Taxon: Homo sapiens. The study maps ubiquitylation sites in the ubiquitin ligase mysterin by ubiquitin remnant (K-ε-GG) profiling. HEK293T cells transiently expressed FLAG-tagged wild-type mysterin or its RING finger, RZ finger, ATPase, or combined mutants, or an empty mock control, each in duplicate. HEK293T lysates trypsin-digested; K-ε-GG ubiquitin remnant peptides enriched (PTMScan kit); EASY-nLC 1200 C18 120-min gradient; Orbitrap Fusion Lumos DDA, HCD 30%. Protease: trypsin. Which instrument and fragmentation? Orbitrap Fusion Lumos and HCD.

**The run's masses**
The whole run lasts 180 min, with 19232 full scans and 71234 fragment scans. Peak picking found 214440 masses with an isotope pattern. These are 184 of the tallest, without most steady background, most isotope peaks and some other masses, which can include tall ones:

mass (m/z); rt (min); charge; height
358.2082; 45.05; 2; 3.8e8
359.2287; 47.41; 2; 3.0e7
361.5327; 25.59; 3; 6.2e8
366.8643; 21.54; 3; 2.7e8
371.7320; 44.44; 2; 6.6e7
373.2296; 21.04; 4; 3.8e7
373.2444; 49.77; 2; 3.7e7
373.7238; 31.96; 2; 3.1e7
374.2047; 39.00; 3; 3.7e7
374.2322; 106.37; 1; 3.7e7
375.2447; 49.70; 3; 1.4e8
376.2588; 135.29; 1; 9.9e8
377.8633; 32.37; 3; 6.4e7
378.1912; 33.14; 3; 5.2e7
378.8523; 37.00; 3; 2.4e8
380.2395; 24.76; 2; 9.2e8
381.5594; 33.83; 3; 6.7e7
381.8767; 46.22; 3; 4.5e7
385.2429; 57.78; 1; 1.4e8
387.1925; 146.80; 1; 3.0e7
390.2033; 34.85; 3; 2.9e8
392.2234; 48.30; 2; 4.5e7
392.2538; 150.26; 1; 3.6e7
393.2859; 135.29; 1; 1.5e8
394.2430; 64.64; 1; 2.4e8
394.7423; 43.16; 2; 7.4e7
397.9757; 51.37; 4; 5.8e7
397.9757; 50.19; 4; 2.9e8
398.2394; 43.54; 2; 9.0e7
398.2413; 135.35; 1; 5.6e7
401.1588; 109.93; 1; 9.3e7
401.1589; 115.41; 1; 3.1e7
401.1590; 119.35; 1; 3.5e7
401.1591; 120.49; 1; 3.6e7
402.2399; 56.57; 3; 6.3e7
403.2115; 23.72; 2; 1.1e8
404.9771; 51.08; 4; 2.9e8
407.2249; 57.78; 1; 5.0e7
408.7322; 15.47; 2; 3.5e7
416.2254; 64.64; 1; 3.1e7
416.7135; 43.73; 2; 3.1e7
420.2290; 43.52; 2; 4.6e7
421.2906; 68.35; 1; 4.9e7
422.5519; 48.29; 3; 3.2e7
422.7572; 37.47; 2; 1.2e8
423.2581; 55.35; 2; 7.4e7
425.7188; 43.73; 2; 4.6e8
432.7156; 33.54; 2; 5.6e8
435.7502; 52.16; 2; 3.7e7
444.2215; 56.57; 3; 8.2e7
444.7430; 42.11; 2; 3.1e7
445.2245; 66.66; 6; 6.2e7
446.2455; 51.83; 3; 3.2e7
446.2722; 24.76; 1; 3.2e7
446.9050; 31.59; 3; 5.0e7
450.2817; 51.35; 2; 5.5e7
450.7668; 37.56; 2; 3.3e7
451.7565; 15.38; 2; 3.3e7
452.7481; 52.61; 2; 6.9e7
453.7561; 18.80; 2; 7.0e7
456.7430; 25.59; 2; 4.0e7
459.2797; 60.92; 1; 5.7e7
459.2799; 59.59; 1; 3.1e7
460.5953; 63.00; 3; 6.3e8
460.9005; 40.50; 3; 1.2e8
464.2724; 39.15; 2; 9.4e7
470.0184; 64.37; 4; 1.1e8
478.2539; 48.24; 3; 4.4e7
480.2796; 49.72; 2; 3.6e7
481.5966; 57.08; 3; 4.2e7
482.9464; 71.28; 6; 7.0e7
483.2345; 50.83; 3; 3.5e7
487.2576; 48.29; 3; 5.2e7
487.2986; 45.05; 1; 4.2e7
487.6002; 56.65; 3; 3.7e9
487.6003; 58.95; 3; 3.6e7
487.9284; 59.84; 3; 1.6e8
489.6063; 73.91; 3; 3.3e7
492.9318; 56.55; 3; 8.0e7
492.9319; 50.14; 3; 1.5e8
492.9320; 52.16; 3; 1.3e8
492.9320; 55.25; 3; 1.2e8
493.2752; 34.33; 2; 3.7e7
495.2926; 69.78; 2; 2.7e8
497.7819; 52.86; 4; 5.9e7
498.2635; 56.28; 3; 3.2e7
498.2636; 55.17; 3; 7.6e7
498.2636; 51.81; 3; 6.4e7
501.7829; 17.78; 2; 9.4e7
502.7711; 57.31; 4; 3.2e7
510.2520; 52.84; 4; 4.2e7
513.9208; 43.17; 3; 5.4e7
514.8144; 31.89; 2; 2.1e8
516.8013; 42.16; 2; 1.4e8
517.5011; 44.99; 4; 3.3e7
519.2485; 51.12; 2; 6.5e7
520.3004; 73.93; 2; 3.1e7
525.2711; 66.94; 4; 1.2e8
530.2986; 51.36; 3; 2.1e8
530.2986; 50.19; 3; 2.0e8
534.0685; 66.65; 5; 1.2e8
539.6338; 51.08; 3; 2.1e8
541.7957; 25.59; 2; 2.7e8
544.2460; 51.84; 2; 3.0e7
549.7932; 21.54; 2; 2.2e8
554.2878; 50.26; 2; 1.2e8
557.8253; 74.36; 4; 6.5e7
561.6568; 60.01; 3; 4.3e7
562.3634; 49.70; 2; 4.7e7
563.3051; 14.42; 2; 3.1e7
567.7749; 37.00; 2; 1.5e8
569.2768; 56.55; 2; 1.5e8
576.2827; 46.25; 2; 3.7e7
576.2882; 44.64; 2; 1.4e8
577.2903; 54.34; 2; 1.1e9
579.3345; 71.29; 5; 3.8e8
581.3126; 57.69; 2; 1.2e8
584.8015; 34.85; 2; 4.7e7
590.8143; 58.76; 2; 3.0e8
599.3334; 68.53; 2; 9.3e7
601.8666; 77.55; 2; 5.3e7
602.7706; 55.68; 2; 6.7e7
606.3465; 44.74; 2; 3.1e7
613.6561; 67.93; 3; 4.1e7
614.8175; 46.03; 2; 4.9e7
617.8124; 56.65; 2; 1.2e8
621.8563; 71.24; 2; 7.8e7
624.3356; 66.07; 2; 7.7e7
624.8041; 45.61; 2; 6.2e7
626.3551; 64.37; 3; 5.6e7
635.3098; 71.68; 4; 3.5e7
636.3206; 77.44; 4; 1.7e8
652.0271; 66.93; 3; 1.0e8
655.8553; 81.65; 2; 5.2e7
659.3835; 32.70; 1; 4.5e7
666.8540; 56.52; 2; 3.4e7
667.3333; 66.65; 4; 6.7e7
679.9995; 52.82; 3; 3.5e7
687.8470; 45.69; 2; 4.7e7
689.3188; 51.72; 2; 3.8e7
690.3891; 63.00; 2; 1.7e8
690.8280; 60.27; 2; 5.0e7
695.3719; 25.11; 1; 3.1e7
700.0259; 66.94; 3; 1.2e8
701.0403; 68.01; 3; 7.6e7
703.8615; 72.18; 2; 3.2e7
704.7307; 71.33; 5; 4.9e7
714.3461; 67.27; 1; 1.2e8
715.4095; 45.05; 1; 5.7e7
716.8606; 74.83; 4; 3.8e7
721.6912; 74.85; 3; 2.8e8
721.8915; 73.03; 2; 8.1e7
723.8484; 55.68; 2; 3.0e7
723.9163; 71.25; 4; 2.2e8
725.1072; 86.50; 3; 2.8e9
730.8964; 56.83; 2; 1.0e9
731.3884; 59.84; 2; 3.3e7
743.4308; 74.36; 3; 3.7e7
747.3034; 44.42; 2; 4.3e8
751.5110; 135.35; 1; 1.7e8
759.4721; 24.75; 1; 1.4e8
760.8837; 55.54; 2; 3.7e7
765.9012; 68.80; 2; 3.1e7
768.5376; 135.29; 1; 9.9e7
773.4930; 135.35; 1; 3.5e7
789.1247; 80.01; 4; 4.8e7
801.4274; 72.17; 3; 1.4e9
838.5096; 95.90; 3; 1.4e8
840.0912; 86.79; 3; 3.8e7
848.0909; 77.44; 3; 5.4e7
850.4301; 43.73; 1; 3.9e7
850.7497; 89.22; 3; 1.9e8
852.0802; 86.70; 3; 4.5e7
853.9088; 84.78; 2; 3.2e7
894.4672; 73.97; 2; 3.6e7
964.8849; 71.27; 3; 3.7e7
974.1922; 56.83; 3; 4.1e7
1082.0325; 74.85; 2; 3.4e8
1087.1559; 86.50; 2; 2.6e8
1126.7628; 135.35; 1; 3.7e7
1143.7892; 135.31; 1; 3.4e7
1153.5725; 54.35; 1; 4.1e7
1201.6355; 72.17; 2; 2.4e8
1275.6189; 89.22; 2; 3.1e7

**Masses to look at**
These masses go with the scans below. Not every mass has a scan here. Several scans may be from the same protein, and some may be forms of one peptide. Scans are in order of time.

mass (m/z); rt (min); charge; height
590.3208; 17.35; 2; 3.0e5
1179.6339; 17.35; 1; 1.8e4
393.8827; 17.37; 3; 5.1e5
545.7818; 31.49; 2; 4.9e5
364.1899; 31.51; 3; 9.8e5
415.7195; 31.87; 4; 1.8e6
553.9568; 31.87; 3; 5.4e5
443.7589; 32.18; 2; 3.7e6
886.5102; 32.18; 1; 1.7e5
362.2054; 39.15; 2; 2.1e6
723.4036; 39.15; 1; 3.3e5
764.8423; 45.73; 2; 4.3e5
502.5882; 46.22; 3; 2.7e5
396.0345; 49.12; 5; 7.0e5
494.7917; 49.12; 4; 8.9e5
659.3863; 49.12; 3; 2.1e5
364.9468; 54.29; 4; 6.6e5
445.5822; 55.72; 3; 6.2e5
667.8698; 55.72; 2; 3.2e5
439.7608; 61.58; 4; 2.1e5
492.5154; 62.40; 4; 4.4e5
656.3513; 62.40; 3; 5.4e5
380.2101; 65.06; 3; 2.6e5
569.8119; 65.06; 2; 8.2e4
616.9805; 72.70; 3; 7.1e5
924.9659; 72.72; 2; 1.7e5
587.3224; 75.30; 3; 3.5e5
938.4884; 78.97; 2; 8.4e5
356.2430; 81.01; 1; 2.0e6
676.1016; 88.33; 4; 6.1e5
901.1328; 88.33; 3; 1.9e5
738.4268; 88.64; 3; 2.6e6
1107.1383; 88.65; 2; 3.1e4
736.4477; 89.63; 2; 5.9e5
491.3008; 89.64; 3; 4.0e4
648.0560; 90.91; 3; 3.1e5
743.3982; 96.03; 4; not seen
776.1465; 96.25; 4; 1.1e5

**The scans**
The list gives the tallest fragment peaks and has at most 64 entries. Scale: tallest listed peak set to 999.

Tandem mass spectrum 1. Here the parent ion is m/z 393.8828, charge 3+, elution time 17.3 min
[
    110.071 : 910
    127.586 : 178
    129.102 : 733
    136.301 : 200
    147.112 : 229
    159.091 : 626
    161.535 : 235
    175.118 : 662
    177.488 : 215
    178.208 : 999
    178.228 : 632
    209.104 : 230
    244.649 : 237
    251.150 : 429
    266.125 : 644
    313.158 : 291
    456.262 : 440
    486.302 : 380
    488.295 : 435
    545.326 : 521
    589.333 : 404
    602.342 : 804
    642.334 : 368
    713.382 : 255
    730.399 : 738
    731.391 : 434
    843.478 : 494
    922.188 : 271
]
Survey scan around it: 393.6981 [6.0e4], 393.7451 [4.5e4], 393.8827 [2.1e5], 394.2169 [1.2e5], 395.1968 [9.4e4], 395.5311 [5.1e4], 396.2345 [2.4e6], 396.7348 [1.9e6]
Peak annotations: 175.12 [y1] | 488.30 [y3] | 244.65 [y3²⁺] | 545.33 [y4] | 602.34 [y5] | 730.40 [y6] | 843.48 [y7] | 713.38 [y6-NH3] | 266.13 [int GAH] | 110.07 [imm. H]
Best hit: AGAHLQGGAK[+114.0429]R, probability 0.99

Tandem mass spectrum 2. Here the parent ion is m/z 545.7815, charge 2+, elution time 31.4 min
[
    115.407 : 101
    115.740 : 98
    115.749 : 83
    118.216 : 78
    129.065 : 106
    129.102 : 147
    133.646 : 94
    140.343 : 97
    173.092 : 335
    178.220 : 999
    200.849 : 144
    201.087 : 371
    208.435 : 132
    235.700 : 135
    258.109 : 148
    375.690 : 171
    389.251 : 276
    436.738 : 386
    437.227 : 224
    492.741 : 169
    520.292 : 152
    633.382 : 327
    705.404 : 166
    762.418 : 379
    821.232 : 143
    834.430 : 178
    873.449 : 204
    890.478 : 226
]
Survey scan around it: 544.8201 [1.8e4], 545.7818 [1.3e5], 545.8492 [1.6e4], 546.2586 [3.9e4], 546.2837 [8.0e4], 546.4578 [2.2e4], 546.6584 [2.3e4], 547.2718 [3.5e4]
Peak annotations: 389.25 [y2] | 520.29 [y3] | 762.42 [y5] | 890.48 [y6] | 201.09 [b2] | 129.10 [y1-H2O] | 873.45 [y6-NH3] | 436.74 [y6-H2O²⁺] | 437.23 [y6-NH3²⁺] | 173.09 [a2] | 258.11 [int EQ]
Best hit: AEQEIMK[+114.0429]K, probability 0.95; alternatively AEQEIMKK[+114.0429], probability 0.05
Same sequence; the site is what is uncertain.

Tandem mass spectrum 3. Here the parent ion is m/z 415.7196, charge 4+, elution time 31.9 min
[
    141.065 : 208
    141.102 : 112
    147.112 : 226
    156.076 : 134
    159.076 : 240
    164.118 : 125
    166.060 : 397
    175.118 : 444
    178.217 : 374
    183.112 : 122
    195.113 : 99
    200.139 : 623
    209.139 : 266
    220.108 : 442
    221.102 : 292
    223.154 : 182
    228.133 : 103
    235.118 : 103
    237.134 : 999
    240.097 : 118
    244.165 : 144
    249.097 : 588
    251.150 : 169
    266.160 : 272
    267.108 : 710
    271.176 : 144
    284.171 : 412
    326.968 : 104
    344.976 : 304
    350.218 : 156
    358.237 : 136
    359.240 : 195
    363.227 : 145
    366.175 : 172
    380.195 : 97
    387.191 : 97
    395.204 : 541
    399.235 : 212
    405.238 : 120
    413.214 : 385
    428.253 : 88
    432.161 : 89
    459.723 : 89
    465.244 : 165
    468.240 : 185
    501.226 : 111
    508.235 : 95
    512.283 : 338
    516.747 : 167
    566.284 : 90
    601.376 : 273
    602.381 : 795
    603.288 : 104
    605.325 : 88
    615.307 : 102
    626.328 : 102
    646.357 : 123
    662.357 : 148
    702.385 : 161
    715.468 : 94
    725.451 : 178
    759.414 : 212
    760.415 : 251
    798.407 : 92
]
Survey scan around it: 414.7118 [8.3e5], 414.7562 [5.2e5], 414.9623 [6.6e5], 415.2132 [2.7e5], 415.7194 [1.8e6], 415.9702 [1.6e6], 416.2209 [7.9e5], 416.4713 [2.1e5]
Peak annotations: 147.11 [y1] | 284.17 [y2] | 413.21 [y3] | 512.28 [y4] | 626.33 [y5] | 237.13 [b2] | 350.22 [b3] | 465.24 [b4] | 266.16 [y2-H2O] | 395.20 [y3-H2O] | 566.28 [b10-NH3²⁺] | 209.14 [a2] | 366.18 [int HLD]
Best hit: VHLDKAQQNNVEHK, probability 0.99

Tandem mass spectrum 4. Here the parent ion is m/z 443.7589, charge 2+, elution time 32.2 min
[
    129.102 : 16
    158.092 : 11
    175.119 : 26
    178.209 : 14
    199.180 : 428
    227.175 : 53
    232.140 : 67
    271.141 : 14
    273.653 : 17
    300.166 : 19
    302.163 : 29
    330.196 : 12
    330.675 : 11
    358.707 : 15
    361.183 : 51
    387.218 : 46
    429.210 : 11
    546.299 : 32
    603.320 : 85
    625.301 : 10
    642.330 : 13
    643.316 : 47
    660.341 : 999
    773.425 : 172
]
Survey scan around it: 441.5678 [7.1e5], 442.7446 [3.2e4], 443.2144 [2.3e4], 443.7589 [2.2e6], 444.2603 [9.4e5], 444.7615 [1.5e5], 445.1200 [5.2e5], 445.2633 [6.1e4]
Peak annotations: 175.12 [y1] | 232.14 [y2] | 361.18 [y3] | 603.32 [y4] | 302.16 [y4²⁺] | 660.34 [y5] | 330.68 [y5²⁺] | 773.43 [y6] | 387.22 [y6²⁺] | 227.18 [b2] | 158.09 [y1-NH3] | 642.33 [y5-H2O] | 643.32 [y5-NH3] | 199.18 [a2] | 300.17 [int GK[+114.0429]] | 429.21 [int GK[+114.0429]E]
Best hit: LIGK[+114.0429]EGR, probability 0.99

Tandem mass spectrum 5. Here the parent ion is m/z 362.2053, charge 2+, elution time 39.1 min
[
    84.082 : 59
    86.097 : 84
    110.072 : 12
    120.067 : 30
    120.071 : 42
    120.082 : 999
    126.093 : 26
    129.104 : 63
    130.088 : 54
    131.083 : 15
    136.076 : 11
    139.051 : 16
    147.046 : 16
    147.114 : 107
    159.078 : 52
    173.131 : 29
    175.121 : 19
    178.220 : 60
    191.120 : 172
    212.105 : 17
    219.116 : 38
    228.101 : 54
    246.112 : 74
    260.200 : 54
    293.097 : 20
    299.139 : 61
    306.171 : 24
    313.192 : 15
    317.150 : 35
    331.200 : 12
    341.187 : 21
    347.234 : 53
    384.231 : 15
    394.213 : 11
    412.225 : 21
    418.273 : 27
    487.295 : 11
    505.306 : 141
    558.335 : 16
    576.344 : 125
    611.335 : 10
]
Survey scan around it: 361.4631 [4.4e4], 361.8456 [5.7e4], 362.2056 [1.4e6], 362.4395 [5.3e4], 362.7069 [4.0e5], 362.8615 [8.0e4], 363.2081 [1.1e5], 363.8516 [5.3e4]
Peak annotations: 147.11 [y1] | 260.20 [y2] | 347.23 [y3] | 418.27 [y4] | 505.31 [y5] | 576.34 [y6] | 219.12 [b2] | 129.10 [y1-H2O] | 130.09 [y1-NH3] | 487.30 [y5-H2O] | 558.34 [y6-H2O] | 191.12 [a2] | 131.08 [int AS-CO] | 159.08 [int AS] | 228.10 [int SAS-H2O] | 246.11 [int SAS] | 317.15 [int ASAS] | 84.08 [imm. K-NH3] | 86.10 [imm. L/I] | 120.08 [imm. F]
Best hit: FASASIK, probability 0.95

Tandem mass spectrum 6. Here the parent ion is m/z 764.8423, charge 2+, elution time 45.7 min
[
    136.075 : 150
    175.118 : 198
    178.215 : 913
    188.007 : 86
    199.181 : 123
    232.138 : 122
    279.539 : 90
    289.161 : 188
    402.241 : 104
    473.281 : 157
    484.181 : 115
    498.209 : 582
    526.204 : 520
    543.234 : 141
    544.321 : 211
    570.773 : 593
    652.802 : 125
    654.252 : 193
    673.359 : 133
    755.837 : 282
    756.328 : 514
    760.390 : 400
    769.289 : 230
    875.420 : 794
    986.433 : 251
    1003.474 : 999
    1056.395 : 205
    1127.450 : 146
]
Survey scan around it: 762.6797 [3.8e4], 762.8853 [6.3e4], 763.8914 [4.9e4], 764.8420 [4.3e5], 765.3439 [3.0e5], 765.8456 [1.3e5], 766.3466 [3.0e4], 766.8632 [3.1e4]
Peak annotations: 175.12 [y1] | 289.16 [y2] | 402.24 [y3] | 473.28 [y4] | 544.32 [y5] | 673.36 [y6] | 760.39 [y7] | 875.42 [y8] | 1003.47 [y9] | 570.77 [y10²⁺] | 526.20 [b4] | 654.25 [b5] | 769.29 [b6] | 1056.40 [b9] | 1127.45 [b10] | 484.18 [b8-H2O²⁺] | 498.21 [a4] | 755.84 [parent-H2O²⁺] | 756.33 [parent-NH3²⁺] | 136.08 [imm. Y]
Best hit: [-17.0265]-QNYHQDSEAAINR, probability 0.99

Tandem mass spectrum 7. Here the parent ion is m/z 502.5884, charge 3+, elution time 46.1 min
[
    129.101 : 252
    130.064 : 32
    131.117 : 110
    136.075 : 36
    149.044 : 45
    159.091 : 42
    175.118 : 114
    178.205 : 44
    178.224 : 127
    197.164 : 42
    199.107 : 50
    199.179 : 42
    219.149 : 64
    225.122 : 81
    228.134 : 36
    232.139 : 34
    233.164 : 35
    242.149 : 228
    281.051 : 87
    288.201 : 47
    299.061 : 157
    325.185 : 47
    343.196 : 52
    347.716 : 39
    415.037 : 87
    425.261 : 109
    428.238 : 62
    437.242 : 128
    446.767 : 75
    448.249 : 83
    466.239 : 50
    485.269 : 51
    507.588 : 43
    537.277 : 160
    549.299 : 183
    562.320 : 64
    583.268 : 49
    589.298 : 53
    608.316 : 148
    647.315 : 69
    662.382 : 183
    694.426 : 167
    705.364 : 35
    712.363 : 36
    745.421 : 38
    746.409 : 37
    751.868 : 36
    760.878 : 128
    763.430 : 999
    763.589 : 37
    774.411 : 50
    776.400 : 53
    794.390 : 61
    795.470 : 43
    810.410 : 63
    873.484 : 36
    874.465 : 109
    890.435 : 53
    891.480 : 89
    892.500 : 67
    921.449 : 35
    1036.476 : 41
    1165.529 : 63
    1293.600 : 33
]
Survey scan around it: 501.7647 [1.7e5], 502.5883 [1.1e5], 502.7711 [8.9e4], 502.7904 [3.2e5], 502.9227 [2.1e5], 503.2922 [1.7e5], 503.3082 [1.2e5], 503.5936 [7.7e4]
Peak annotations: 175.12 [y1] | 466.24 [y3] | 537.28 [y4] | 608.32 [y5] | 794.39 [y6] | 712.36 [b5] | 136.08 [imm. Y] | 159.09 [imm. W]
Best hit: KDPK[+114.0429]EWAAQYR, probability 0.65; alternatively K[+114.0429]DPKEWAAQYR, probability 0.25
Same sequence; the site is what is uncertain.

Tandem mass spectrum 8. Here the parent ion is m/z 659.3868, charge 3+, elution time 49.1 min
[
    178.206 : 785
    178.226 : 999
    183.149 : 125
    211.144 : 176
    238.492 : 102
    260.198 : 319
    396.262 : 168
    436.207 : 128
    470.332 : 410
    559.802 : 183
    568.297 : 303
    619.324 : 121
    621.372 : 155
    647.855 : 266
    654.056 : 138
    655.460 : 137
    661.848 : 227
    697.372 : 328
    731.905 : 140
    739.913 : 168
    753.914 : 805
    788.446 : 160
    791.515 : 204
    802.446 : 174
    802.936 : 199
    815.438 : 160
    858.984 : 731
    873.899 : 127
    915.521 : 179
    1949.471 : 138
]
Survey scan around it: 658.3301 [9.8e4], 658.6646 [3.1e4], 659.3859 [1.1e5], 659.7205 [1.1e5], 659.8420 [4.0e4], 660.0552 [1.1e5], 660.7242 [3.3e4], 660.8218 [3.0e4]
Peak annotations: 260.20 [y2] | 470.33 [y4] | 791.52 [y7] | 396.26 [y7²⁺] | 619.32 [b5] | 815.44 [b7] | 661.85 [b10²⁺] | 697.37 [b11²⁺] | 753.91 [b12²⁺] | 802.45 [b13²⁺] | 858.98 [b14²⁺] | 915.52 [b15²⁺] | 183.15 [int IP-CO] | 211.14 [int IP]
Best hit: YTRPTPVQK[+114.0429]HAIPIIK, probability 0.99

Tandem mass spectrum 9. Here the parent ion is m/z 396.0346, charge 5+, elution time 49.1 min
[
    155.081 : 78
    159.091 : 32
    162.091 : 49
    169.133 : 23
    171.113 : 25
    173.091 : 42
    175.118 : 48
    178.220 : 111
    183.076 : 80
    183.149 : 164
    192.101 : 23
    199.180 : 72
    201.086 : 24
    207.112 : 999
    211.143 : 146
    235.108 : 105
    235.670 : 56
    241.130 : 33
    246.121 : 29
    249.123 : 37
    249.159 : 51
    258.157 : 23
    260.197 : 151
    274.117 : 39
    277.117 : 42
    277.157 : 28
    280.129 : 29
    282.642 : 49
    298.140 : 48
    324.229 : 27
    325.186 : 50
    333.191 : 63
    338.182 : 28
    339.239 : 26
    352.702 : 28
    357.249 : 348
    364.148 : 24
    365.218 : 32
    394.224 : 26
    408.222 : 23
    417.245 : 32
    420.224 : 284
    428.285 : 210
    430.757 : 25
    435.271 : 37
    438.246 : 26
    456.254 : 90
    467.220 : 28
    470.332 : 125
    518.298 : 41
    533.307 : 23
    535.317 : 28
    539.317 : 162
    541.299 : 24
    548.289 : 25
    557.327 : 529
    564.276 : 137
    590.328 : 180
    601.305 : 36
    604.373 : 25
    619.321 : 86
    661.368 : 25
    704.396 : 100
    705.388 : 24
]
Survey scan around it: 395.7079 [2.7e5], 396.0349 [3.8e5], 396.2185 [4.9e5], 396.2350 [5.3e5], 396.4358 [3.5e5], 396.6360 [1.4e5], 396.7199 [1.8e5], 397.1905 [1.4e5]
Same neutral mass as scan 8, at another charge and at about the same time. Recurring here: scan 8's b5, y2 and y4.
Peak annotations: 260.20 [y2] | 470.33 [y4] | 235.67 [y4²⁺] | 619.32 [b5] | 408.22 [b7²⁺] | 601.31 [b5-H2O]
Best hit: YTRPTPVQK[+114.0429]HAIPIIK, probability 0.90

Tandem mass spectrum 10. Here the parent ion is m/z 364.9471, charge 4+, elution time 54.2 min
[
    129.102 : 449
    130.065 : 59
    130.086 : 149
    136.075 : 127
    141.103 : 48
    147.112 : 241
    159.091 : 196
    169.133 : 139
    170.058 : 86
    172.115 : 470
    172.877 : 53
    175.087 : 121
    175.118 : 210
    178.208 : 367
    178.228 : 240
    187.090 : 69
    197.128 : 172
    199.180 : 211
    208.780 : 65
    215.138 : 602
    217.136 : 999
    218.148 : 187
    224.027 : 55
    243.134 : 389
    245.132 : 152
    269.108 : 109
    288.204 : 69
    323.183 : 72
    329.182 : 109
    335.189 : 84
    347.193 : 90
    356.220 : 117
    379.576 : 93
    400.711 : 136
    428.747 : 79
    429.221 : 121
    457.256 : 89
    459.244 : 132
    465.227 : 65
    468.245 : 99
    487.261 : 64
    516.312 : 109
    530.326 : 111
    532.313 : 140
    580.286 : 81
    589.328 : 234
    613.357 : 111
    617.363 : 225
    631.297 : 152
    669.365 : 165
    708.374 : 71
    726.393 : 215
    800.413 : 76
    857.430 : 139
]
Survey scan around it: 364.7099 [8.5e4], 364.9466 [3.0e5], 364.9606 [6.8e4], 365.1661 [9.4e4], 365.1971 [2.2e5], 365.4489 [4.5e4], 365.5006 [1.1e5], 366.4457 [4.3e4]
Peak annotations: 147.11 [y1] | 218.15 [y2] | 347.19 [y3] | 589.33 [y4] | 726.39 [y5] | 857.43 [y6] | 429.22 [y6²⁺] | 245.13 [b2] | 487.26 [b4] | 129.10 [y1-H2O] | 130.09 [y1-NH3] | 329.18 [y3-H2O] | 708.37 [y5-H2O] | 217.14 [a2] | 356.22 [int ILE] | 580.29 [int HK[+114.0429]EA]
Best hit: MILEIMHK[+114.0429]EAK, probability 0.99

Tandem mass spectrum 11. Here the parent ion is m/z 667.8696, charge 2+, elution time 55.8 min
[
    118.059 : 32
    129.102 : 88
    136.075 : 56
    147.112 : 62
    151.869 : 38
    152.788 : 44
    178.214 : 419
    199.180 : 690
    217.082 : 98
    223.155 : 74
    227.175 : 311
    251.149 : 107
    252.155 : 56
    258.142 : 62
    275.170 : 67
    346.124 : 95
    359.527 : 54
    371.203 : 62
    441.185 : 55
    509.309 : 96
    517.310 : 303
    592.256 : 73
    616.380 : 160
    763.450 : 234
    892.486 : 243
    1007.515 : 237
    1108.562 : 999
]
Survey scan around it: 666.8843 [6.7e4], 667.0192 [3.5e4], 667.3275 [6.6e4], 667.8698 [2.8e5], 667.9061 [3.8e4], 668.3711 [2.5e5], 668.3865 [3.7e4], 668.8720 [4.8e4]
Peak annotations: 147.11 [y1] | 275.17 [y2] | 517.31 [y3] | 616.38 [y4] | 763.45 [y5] | 892.49 [y6] | 1007.52 [y7] | 1108.56 [y8] | 227.18 [b2] | 129.10 [y1-H2O] | 258.14 [y2-NH3] | 199.18 [a2] | 217.08 [int TD] | 346.12 [int TDE] | 371.20 [int K[+114.0429]Q]
Best hit: LITDEFVK[+114.0429]QK, probability 0.99

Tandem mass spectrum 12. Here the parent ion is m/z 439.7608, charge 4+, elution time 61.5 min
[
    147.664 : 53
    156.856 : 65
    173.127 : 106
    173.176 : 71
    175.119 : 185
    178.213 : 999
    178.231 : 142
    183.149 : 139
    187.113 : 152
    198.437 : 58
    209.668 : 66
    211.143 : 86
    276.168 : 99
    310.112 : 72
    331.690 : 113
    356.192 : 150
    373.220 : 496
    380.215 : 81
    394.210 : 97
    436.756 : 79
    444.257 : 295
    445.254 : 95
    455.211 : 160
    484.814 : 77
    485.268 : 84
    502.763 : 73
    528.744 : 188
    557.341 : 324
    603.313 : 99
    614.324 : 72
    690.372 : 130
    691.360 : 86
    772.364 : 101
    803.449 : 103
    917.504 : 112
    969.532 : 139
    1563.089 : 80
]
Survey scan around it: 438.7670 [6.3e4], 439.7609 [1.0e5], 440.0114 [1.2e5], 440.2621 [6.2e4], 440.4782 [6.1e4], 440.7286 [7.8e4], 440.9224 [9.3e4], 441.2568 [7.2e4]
Peak annotations: 175.12 [y1] | 276.17 [y2] | 373.22 [y3] | 187.11 [y3²⁺] | 444.26 [y4] | 557.34 [y5] | 690.37 [b4] | 394.21 [b5²⁺] | 356.19 [y3-NH3] | 969.53 [b7-H2O] | 485.27 [b7-H2O²⁺]
Best hit: RK[+114.0429]QYPISLVLAPTR, probability 0.99

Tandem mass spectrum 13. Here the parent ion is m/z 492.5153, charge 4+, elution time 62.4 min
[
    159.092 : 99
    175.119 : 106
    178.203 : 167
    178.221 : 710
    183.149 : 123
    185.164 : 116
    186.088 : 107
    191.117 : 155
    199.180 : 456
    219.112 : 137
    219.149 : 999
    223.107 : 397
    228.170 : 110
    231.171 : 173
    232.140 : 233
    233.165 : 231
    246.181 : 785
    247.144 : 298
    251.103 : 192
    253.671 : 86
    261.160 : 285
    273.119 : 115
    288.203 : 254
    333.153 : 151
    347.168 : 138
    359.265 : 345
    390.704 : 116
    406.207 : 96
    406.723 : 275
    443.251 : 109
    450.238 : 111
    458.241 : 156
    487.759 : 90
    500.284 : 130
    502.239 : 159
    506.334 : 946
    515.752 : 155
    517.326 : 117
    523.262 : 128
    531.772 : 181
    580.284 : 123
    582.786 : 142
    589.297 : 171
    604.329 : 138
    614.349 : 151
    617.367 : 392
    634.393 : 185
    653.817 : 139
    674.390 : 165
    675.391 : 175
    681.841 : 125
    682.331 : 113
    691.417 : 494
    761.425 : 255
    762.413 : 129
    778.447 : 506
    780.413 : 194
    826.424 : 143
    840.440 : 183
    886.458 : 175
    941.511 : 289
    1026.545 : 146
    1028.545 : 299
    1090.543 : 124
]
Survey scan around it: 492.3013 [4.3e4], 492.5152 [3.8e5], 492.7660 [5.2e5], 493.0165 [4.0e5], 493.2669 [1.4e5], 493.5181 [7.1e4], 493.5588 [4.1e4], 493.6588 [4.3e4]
Peak annotations: 246.18 [y2] | 359.27 [y3] | 506.33 [y4] | 253.67 [y4²⁺] | 634.39 [y5] | 691.42 [y6] | 778.45 [y7] | 941.51 [y8] | 1028.55 [y9] | 247.14 [b2] | 826.42 [b6] | 1026.55 [b8] | 228.17 [y2-H2O] | 617.37 [y5-NH3] | 674.39 [y6-NH3] | 761.43 [y7-NH3] | 219.15 [a2] | 186.09 [int GQ] | 191.12 [int FA-CO] | 219.11 [int FA] | 223.11 [int SY-CO] | 233.17 [int FL-CO] | 251.10 [int SY] | 261.16 [int FL] | 273.12 [int SGQ] | 580.28 [int AEHK[+114.0429]]
Best hit: VFAEHK[+114.0429]ISYSGQFLVK, probability 0.99

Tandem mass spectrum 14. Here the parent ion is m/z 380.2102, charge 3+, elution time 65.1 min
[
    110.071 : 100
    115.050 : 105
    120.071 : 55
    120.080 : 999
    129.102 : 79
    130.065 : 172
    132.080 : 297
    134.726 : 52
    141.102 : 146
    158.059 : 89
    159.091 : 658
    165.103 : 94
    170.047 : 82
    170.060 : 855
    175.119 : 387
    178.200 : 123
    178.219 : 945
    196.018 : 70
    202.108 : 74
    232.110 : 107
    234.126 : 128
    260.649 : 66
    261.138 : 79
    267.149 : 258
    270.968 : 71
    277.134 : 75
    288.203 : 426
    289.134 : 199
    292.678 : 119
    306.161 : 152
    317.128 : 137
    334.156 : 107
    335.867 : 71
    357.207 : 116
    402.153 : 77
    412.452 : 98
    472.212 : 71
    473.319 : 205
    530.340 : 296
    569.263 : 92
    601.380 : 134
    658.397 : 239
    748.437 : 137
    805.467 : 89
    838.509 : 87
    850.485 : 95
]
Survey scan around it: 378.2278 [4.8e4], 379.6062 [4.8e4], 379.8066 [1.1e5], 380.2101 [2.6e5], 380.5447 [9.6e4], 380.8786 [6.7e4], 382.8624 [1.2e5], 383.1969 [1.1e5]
Peak annotations: 175.12 [y1] | 288.20 [y2] | 530.34 [y3] | 658.40 [y4] | 805.47 [y5] | 334.16 [b2] | 306.16 [a2] | 120.08 [imm. F] | 159.09 [imm. W]
Best hit: WFFQK[+114.0429]LR, probability 0.99

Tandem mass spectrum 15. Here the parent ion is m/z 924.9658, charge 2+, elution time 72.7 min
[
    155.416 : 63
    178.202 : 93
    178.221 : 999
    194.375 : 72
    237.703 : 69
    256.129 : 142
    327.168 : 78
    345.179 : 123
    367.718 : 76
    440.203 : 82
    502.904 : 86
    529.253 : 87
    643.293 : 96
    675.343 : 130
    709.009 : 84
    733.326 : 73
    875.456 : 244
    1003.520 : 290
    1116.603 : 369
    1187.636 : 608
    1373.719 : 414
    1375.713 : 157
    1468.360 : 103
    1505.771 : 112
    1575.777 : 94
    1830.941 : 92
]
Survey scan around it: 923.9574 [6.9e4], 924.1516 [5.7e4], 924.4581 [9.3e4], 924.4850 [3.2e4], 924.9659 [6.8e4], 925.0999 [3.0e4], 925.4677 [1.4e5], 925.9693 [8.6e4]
Peak annotations: 675.34 [y4] | 875.46 [y6] | 1003.52 [y7] | 1116.60 [y8] | 1187.64 [y9] | 1373.72 [y10] | 1575.78 [y12] | 345.18 [b4] | 733.33 [b7] | 256.13 [b3-H2O] | 327.17 [b4-H2O]
Best hit: TTAAMWALQTVEK[+114.0429]ER, probability 0.99

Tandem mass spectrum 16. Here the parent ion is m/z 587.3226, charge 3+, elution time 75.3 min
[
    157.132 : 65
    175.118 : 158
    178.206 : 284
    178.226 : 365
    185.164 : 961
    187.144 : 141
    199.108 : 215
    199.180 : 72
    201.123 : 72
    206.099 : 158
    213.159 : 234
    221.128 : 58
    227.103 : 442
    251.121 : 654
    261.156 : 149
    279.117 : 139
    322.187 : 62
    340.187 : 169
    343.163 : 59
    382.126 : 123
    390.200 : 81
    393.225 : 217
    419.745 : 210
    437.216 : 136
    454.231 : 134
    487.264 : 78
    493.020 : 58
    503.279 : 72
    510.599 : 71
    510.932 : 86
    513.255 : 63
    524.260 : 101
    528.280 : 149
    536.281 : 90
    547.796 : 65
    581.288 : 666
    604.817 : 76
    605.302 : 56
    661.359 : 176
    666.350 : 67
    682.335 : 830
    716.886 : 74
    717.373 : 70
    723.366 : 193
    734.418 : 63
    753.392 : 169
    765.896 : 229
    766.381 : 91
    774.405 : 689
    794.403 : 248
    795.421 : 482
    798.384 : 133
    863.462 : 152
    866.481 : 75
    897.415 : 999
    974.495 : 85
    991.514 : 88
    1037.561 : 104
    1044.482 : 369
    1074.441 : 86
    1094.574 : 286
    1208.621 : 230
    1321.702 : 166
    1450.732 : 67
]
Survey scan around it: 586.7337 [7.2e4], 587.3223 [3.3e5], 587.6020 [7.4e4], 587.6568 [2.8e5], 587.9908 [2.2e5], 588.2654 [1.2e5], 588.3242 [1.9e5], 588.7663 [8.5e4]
Peak annotations: 175.12 [y1] | 322.19 [y2] | 393.23 [y3] | 524.26 [y4] | 581.29 [y5] | 682.34 [y6] | 795.42 [y7] | 1037.56 [y8] | 1094.57 [y9] | 547.80 [y9²⁺] | 1208.62 [y10] | 604.82 [y10²⁺] | 1321.70 [y11] | 661.36 [y11²⁺] | 1450.73 [y12] | 774.41 [y13²⁺] | 213.16 [b2] | 716.89 [y12-H2O²⁺] | 717.37 [y12-NH3²⁺] | 765.90 [y13-NH3²⁺] | 185.16 [a2] | 199.11 [int PE-CO] | 227.10 [int PE] | 340.19 [int IPE] | 454.23 [int PELN] | 753.39 [int PELNGK[+114.0429]]
Best hit: VIPELNGK[+114.0429]LTGMAFR, probability 0.99

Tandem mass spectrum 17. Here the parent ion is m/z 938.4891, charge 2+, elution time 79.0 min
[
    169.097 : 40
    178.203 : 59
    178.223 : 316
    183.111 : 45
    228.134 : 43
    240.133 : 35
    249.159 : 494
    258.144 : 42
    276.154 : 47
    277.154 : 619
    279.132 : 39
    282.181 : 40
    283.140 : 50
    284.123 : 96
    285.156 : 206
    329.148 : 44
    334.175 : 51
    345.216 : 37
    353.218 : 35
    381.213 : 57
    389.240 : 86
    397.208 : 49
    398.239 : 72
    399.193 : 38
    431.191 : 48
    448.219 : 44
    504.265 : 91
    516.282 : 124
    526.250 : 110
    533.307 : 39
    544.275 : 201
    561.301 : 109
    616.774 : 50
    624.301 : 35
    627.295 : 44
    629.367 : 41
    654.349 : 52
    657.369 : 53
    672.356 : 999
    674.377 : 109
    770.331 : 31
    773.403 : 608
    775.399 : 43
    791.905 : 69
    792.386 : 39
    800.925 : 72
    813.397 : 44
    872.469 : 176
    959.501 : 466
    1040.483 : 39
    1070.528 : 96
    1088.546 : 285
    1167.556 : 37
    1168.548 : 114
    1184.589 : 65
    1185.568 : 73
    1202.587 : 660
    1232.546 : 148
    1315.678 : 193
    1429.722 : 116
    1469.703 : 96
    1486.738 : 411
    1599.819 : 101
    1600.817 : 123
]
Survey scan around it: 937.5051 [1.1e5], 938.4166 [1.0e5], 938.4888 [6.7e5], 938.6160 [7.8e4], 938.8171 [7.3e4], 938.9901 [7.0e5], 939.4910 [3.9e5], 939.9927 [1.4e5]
Peak annotations: 276.15 [y2] | 389.24 [y3] | 504.27 [y4] | 672.36 [y6] | 773.40 [y7] | 872.47 [y8] | 959.50 [y9] | 1088.55 [y10] | 1202.59 [y11] | 1315.68 [y12] | 1429.72 [y13] | 1486.74 [y14] | 1599.82 [y15] | 277.15 [b2] | 561.30 [b5] | 1600.82 [b15] | 258.14 [y2-H2O] | 654.35 [y6-H2O] | 1070.53 [y10-H2O] | 1185.57 [y11-NH3] | 791.91 [y15-NH3²⁺] | 544.28 [b5-NH3] | 249.16 [a2] | 533.31 [a5] | 169.10 [int PA] | 228.13 [int NL] | 284.12 [int PAD] | 285.16 [int IGN] | 334.18 [int YIG] | 397.21 [int PADL] | 398.24 [int IGNL] | 448.22 [int YIGN] | 526.25 [int PADLE]
Best hit: LYIGNLNESVTPADLEK, probability 0.99

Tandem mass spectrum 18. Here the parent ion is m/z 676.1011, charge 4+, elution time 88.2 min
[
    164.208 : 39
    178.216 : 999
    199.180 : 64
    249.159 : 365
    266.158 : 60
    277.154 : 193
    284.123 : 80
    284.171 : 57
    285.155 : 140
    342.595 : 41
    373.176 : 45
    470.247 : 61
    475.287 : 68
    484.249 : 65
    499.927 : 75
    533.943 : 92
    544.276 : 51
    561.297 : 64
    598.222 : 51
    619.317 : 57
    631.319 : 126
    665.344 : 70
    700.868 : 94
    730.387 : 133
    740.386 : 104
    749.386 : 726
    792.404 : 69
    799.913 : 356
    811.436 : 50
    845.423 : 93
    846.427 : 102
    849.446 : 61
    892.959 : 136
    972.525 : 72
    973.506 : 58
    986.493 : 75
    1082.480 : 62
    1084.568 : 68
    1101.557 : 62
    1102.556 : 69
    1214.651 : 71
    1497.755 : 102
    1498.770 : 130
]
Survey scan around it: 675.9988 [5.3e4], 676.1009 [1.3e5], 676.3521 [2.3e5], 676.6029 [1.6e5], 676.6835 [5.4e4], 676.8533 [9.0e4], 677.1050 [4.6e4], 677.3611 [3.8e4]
Against scan 17, the neutral mass is about 825.41 Da heavier. Shared peaks include that scan's b2 and b5. Shifted by that mass: that scan's y2 to 1101.56 (y8 here), y3 to 1214.65 (y9 here), y6 to 1497.76 (y12 here).
Peak annotations: 284.17 [y2] | 484.25 [y4] | 631.32 [y5] | 730.39 [y6] | 972.53 [y7] | 1101.56 [y8] | 1214.65 [y9] | 665.34 [y10²⁺] | 1497.76 [y12] | 749.39 [y12²⁺] | 499.93 [y12³⁺] | 799.91 [y13²⁺] | 849.45 [y14²⁺] | 892.96 [y15²⁺] | 277.15 [b2] | 561.30 [b5] | 740.39 [y12-H2O²⁺] | 544.28 [b5-NH3] | 249.16 [a2] | 284.12 [int PAD] | 285.16 [int IGN] | 1102.56 [y8+i] | 1498.77 [y12+i]
Best hit: LYIGNLNESVTPADLEK[+114.0429]VFAEHK, probability 0.99

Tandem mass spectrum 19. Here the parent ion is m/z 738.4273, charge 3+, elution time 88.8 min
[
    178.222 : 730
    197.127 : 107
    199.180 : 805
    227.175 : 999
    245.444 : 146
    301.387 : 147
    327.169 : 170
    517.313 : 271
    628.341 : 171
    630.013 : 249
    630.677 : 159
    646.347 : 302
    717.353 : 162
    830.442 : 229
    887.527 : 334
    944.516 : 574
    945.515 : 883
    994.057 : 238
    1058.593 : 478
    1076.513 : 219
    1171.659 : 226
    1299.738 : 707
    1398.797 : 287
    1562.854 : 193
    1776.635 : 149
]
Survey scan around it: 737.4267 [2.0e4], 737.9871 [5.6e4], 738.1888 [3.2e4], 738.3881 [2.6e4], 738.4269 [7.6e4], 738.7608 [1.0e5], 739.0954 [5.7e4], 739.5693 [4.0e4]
Peak annotations: 517.31 [y5] | 646.35 [y6] | 945.52 [y8] | 1058.59 [y9] | 1171.66 [y10] | 1299.74 [y12] | 1398.80 [y13] | 944.52 [y17²⁺] | 630.01 [y17³⁺] | 994.06 [y18²⁺] | 227.18 [b2] | 628.34 [y6-H2O] | 199.18 [a2] | 197.13 [int VP] | 327.17 [int PTQ]
Best hit: LLVPTQYVGAIIGK[+114.0429]EGATIR, probability 0.90

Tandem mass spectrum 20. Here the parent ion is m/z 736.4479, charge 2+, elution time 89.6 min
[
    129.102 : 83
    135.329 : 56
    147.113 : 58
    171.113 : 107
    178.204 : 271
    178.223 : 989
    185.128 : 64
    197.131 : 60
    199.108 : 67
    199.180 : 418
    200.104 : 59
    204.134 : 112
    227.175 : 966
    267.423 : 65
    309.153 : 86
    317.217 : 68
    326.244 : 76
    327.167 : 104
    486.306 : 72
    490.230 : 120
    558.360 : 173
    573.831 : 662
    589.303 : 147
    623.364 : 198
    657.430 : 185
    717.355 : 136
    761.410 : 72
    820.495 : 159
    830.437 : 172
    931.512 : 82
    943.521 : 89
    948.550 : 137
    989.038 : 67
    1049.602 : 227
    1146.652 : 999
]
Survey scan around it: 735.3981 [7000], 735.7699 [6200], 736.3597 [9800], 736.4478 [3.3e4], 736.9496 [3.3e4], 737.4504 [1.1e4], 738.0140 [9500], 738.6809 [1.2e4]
Against scan 19, the neutral mass is about 741.38 Da lighter. Shared peaks include scan 19's b2. Shifted by that mass, divided by the ion's charge: that scan's y8 to 204.13 (y2 here), y9 to 317.22 (y3 here), y12 to 558.36 (y6 here), y13 to 657.43 (y7 here), y17²⁺ to 573.83 (y11²⁺ here).
Peak annotations: 147.11 [y1] | 204.13 [y2] | 317.22 [y3] | 558.36 [y6] | 657.43 [y7] | 820.50 [y8] | 948.55 [y9] | 1049.60 [y10] | 1146.65 [y11] | 573.83 [y11²⁺] | 623.36 [y12²⁺] | 227.18 [b2] | 326.24 [b3] | 129.10 [y1-H2O] | 199.18 [a2] | 171.11 [int IG] | 185.13 [int AI] | 199.11 [int PT] | 309.15 [int PTQ-H2O] | 327.17 [int PTQ] | 490.23 [int PTQY]
Best hit: LLVPTQYVGAIIGK, probability 0.99

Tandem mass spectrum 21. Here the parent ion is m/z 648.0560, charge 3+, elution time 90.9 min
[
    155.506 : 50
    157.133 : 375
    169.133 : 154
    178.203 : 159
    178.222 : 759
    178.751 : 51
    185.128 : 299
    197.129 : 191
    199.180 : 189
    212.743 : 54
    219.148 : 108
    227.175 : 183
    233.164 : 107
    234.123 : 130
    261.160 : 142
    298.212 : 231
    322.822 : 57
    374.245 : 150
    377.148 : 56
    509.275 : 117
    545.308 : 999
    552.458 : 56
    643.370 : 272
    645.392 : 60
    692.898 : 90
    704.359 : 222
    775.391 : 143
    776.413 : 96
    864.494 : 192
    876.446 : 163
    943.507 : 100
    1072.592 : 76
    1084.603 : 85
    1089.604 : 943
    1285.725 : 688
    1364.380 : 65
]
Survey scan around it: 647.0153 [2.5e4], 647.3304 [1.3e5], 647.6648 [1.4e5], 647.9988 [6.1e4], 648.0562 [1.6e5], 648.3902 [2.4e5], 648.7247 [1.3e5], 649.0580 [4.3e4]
Peak annotations: 509.28 [y4] | 864.49 [y6] | 1089.60 [y8] | 545.31 [y8²⁺] | 1285.73 [y10] | 643.37 [y10²⁺] | 692.90 [y11²⁺] | 185.13 [b2] | 298.21 [b3] | 1072.59 [y8-NH3] | 157.13 [a2] | 169.13 [int VP-CO] | 197.13 [int VP] | 199.18 [int II-CO] | 227.18 [int II] | 233.16 [int IF-CO] | 261.16 [int IF] | 374.25 [int IIF]
Best hit: AIIIFVPVPQLK[+114.0429]SFQK, probability 0.70; alternatively AIIIFVPVPQLKSFQK[+114.0429], probability 0.20
Same sequence; the site is what is uncertain.

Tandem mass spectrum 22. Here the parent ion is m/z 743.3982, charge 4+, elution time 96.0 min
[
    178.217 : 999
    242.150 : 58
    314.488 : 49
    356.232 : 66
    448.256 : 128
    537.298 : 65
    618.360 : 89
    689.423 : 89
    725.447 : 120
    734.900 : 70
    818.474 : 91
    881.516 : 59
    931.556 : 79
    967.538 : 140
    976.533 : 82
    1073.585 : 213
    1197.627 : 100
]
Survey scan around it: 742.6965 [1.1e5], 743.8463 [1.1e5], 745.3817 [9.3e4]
Peak annotations: 689.42 [y7] | 976.53 [y10] | 1073.59 [y11] | 537.30 [y11²⁺]
Best hit: EIDKNDHLYILLSTLEPTDAGILGTTK, probability 0.60; alternatively something unlisted, probability 0.40

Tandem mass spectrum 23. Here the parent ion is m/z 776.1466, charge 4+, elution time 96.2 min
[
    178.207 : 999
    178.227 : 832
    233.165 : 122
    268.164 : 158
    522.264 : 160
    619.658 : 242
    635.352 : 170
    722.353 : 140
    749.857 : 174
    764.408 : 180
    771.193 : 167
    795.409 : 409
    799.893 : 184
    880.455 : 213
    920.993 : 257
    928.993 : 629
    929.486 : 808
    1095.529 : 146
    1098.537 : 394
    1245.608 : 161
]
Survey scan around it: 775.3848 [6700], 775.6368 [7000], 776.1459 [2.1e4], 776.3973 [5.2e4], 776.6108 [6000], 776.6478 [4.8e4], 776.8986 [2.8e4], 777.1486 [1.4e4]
Peak annotations: none
Best hit: no peptide assigned

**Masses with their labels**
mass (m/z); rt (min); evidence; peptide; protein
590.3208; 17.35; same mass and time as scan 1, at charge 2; AGAHLQGGAK[+114.0429]R; GAPDH
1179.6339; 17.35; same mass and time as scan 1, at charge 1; AGAHLQGGAK[+114.0429]R; GAPDH
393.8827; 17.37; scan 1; AGAHLQGGAK[+114.0429]R; GAPDH
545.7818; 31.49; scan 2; AEQEIMK[+114.0429]K (site uncertain); IGF2BP1
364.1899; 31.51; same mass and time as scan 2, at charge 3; AEQEIMK[+114.0429]K (site uncertain); IGF2BP1
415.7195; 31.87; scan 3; VHLDKAQQNNVEHK; RPS7
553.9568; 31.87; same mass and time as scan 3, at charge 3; VHLDKAQQNNVEHK; RPS7
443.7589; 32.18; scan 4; LIGK[+114.0429]EGR; IGF2BP1 (or a close relative)
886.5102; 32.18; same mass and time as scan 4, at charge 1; LIGK[+114.0429]EGR; IGF2BP1 (or a close relative)
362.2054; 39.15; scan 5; FASASIK; IGF2BP1 (or a close relative)
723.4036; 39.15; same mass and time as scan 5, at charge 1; FASASIK; IGF2BP1 (or a close relative)
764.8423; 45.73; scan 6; [-17.0265]-QNYHQDSEAAINR; FTH1
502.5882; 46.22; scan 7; KDPK[+114.0429]EWAAQYR (site uncertain); MAGED2
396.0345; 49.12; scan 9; YTRPTPVQK[+114.0429]HAIPIIK; DDX3X (or a close relative)
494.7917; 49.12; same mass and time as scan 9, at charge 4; YTRPTPVQK[+114.0429]HAIPIIK; DDX3X (or a close relative)
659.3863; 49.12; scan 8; YTRPTPVQK[+114.0429]HAIPIIK; DDX3X (or a close relative)
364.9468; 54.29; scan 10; MILEIMHK[+114.0429]EAK; IGF2BP1
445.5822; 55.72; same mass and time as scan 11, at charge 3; LITDEFVK[+114.0429]QK; MAGED2 (or a close relative)
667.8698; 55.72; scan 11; LITDEFVK[+114.0429]QK; MAGED2 (or a close relative)
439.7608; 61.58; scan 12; RK[+114.0429]QYPISLVLAPTR; DDX3X (or a close relative)
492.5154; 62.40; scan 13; VFAEHK[+114.0429]ISYSGQFLVK; IGF2BP1
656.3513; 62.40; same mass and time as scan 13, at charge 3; VFAEHK[+114.0429]ISYSGQFLVK; IGF2BP1
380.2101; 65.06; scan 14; WFFQK[+114.0429]LR; RPL27
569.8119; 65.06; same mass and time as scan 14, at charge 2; WFFQK[+114.0429]LR; RPL27
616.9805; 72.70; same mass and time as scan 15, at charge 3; TTAAMWALQTVEK[+114.0429]ER; TMEM205
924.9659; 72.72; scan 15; TTAAMWALQTVEK[+114.0429]ER; TMEM205
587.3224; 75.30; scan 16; VIPELNGK[+114.0429]LTGMAFR; GAPDH
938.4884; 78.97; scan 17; LYIGNLNESVTPADLEK; IGF2BP1
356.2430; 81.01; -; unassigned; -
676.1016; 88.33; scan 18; LYIGNLNESVTPADLEK[+114.0429]VFAEHK; IGF2BP1
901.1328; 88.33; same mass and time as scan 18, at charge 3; LYIGNLNESVTPADLEK[+114.0429]VFAEHK; IGF2BP1
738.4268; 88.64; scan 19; LLVPTQYVGAIIGK[+114.0429]EGATIR; IGF2BP1
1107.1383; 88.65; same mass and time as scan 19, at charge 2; LLVPTQYVGAIIGK[+114.0429]EGATIR; IGF2BP1
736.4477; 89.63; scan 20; LLVPTQYVGAIIGK; IGF2BP1
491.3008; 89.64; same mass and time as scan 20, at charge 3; LLVPTQYVGAIIGK; IGF2BP1
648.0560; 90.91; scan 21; AIIIFVPVPQLK[+114.0429]SFQK (site uncertain); RPS7
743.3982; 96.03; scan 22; EIDKNDHLYILLSTLEPTDAGILGTTK (uncertain); MAGED2, if the peptide is right
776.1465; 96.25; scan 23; unassigned; -

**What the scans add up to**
- Scans 1 and 16: 2 peptides of Glyceraldehyde-3-phosphate dehydrogenase (GAPDH, P04406). These scans cover residues 108-118 and 220-234 of its 335 residues.
- Scans 2, 4, 5, 10, 13, 17, 18, 19 and 20: 9 peptides of Insulin-like growth factor 2 mRNA-binding protein 1 (IGF2BP1, Q9NZI8). These scans cover residues 4-36, 200-219, 259-269, 291-297, 339-346 and 434-440 of its 577 residues. 2 of the peptides could also come from a close relative.
- Scans 3 and 21: 2 peptides of Small ribosomal subunit protein eS7 (RPS7, P62081). These scans cover residues 59-74 and 156-169 of its 194 residues.
- Scans 7 and 11: 2 peptides of Melanoma-associated antigen D2 (MAGED2, Q9UNF1). These scans cover residues 415-424 and 466-476 of its 606 residues. 1 of the peptides could also come from a close relative. Scan 22 may belong here too.
- Scans 8, 9 and 12: 2 peptides of ATP-dependent RNA helicase DDX3X (DDX3X, O00571). These scans cover residues 200-215 and 263-276 of its 662 residues. Each could also come from a close relative.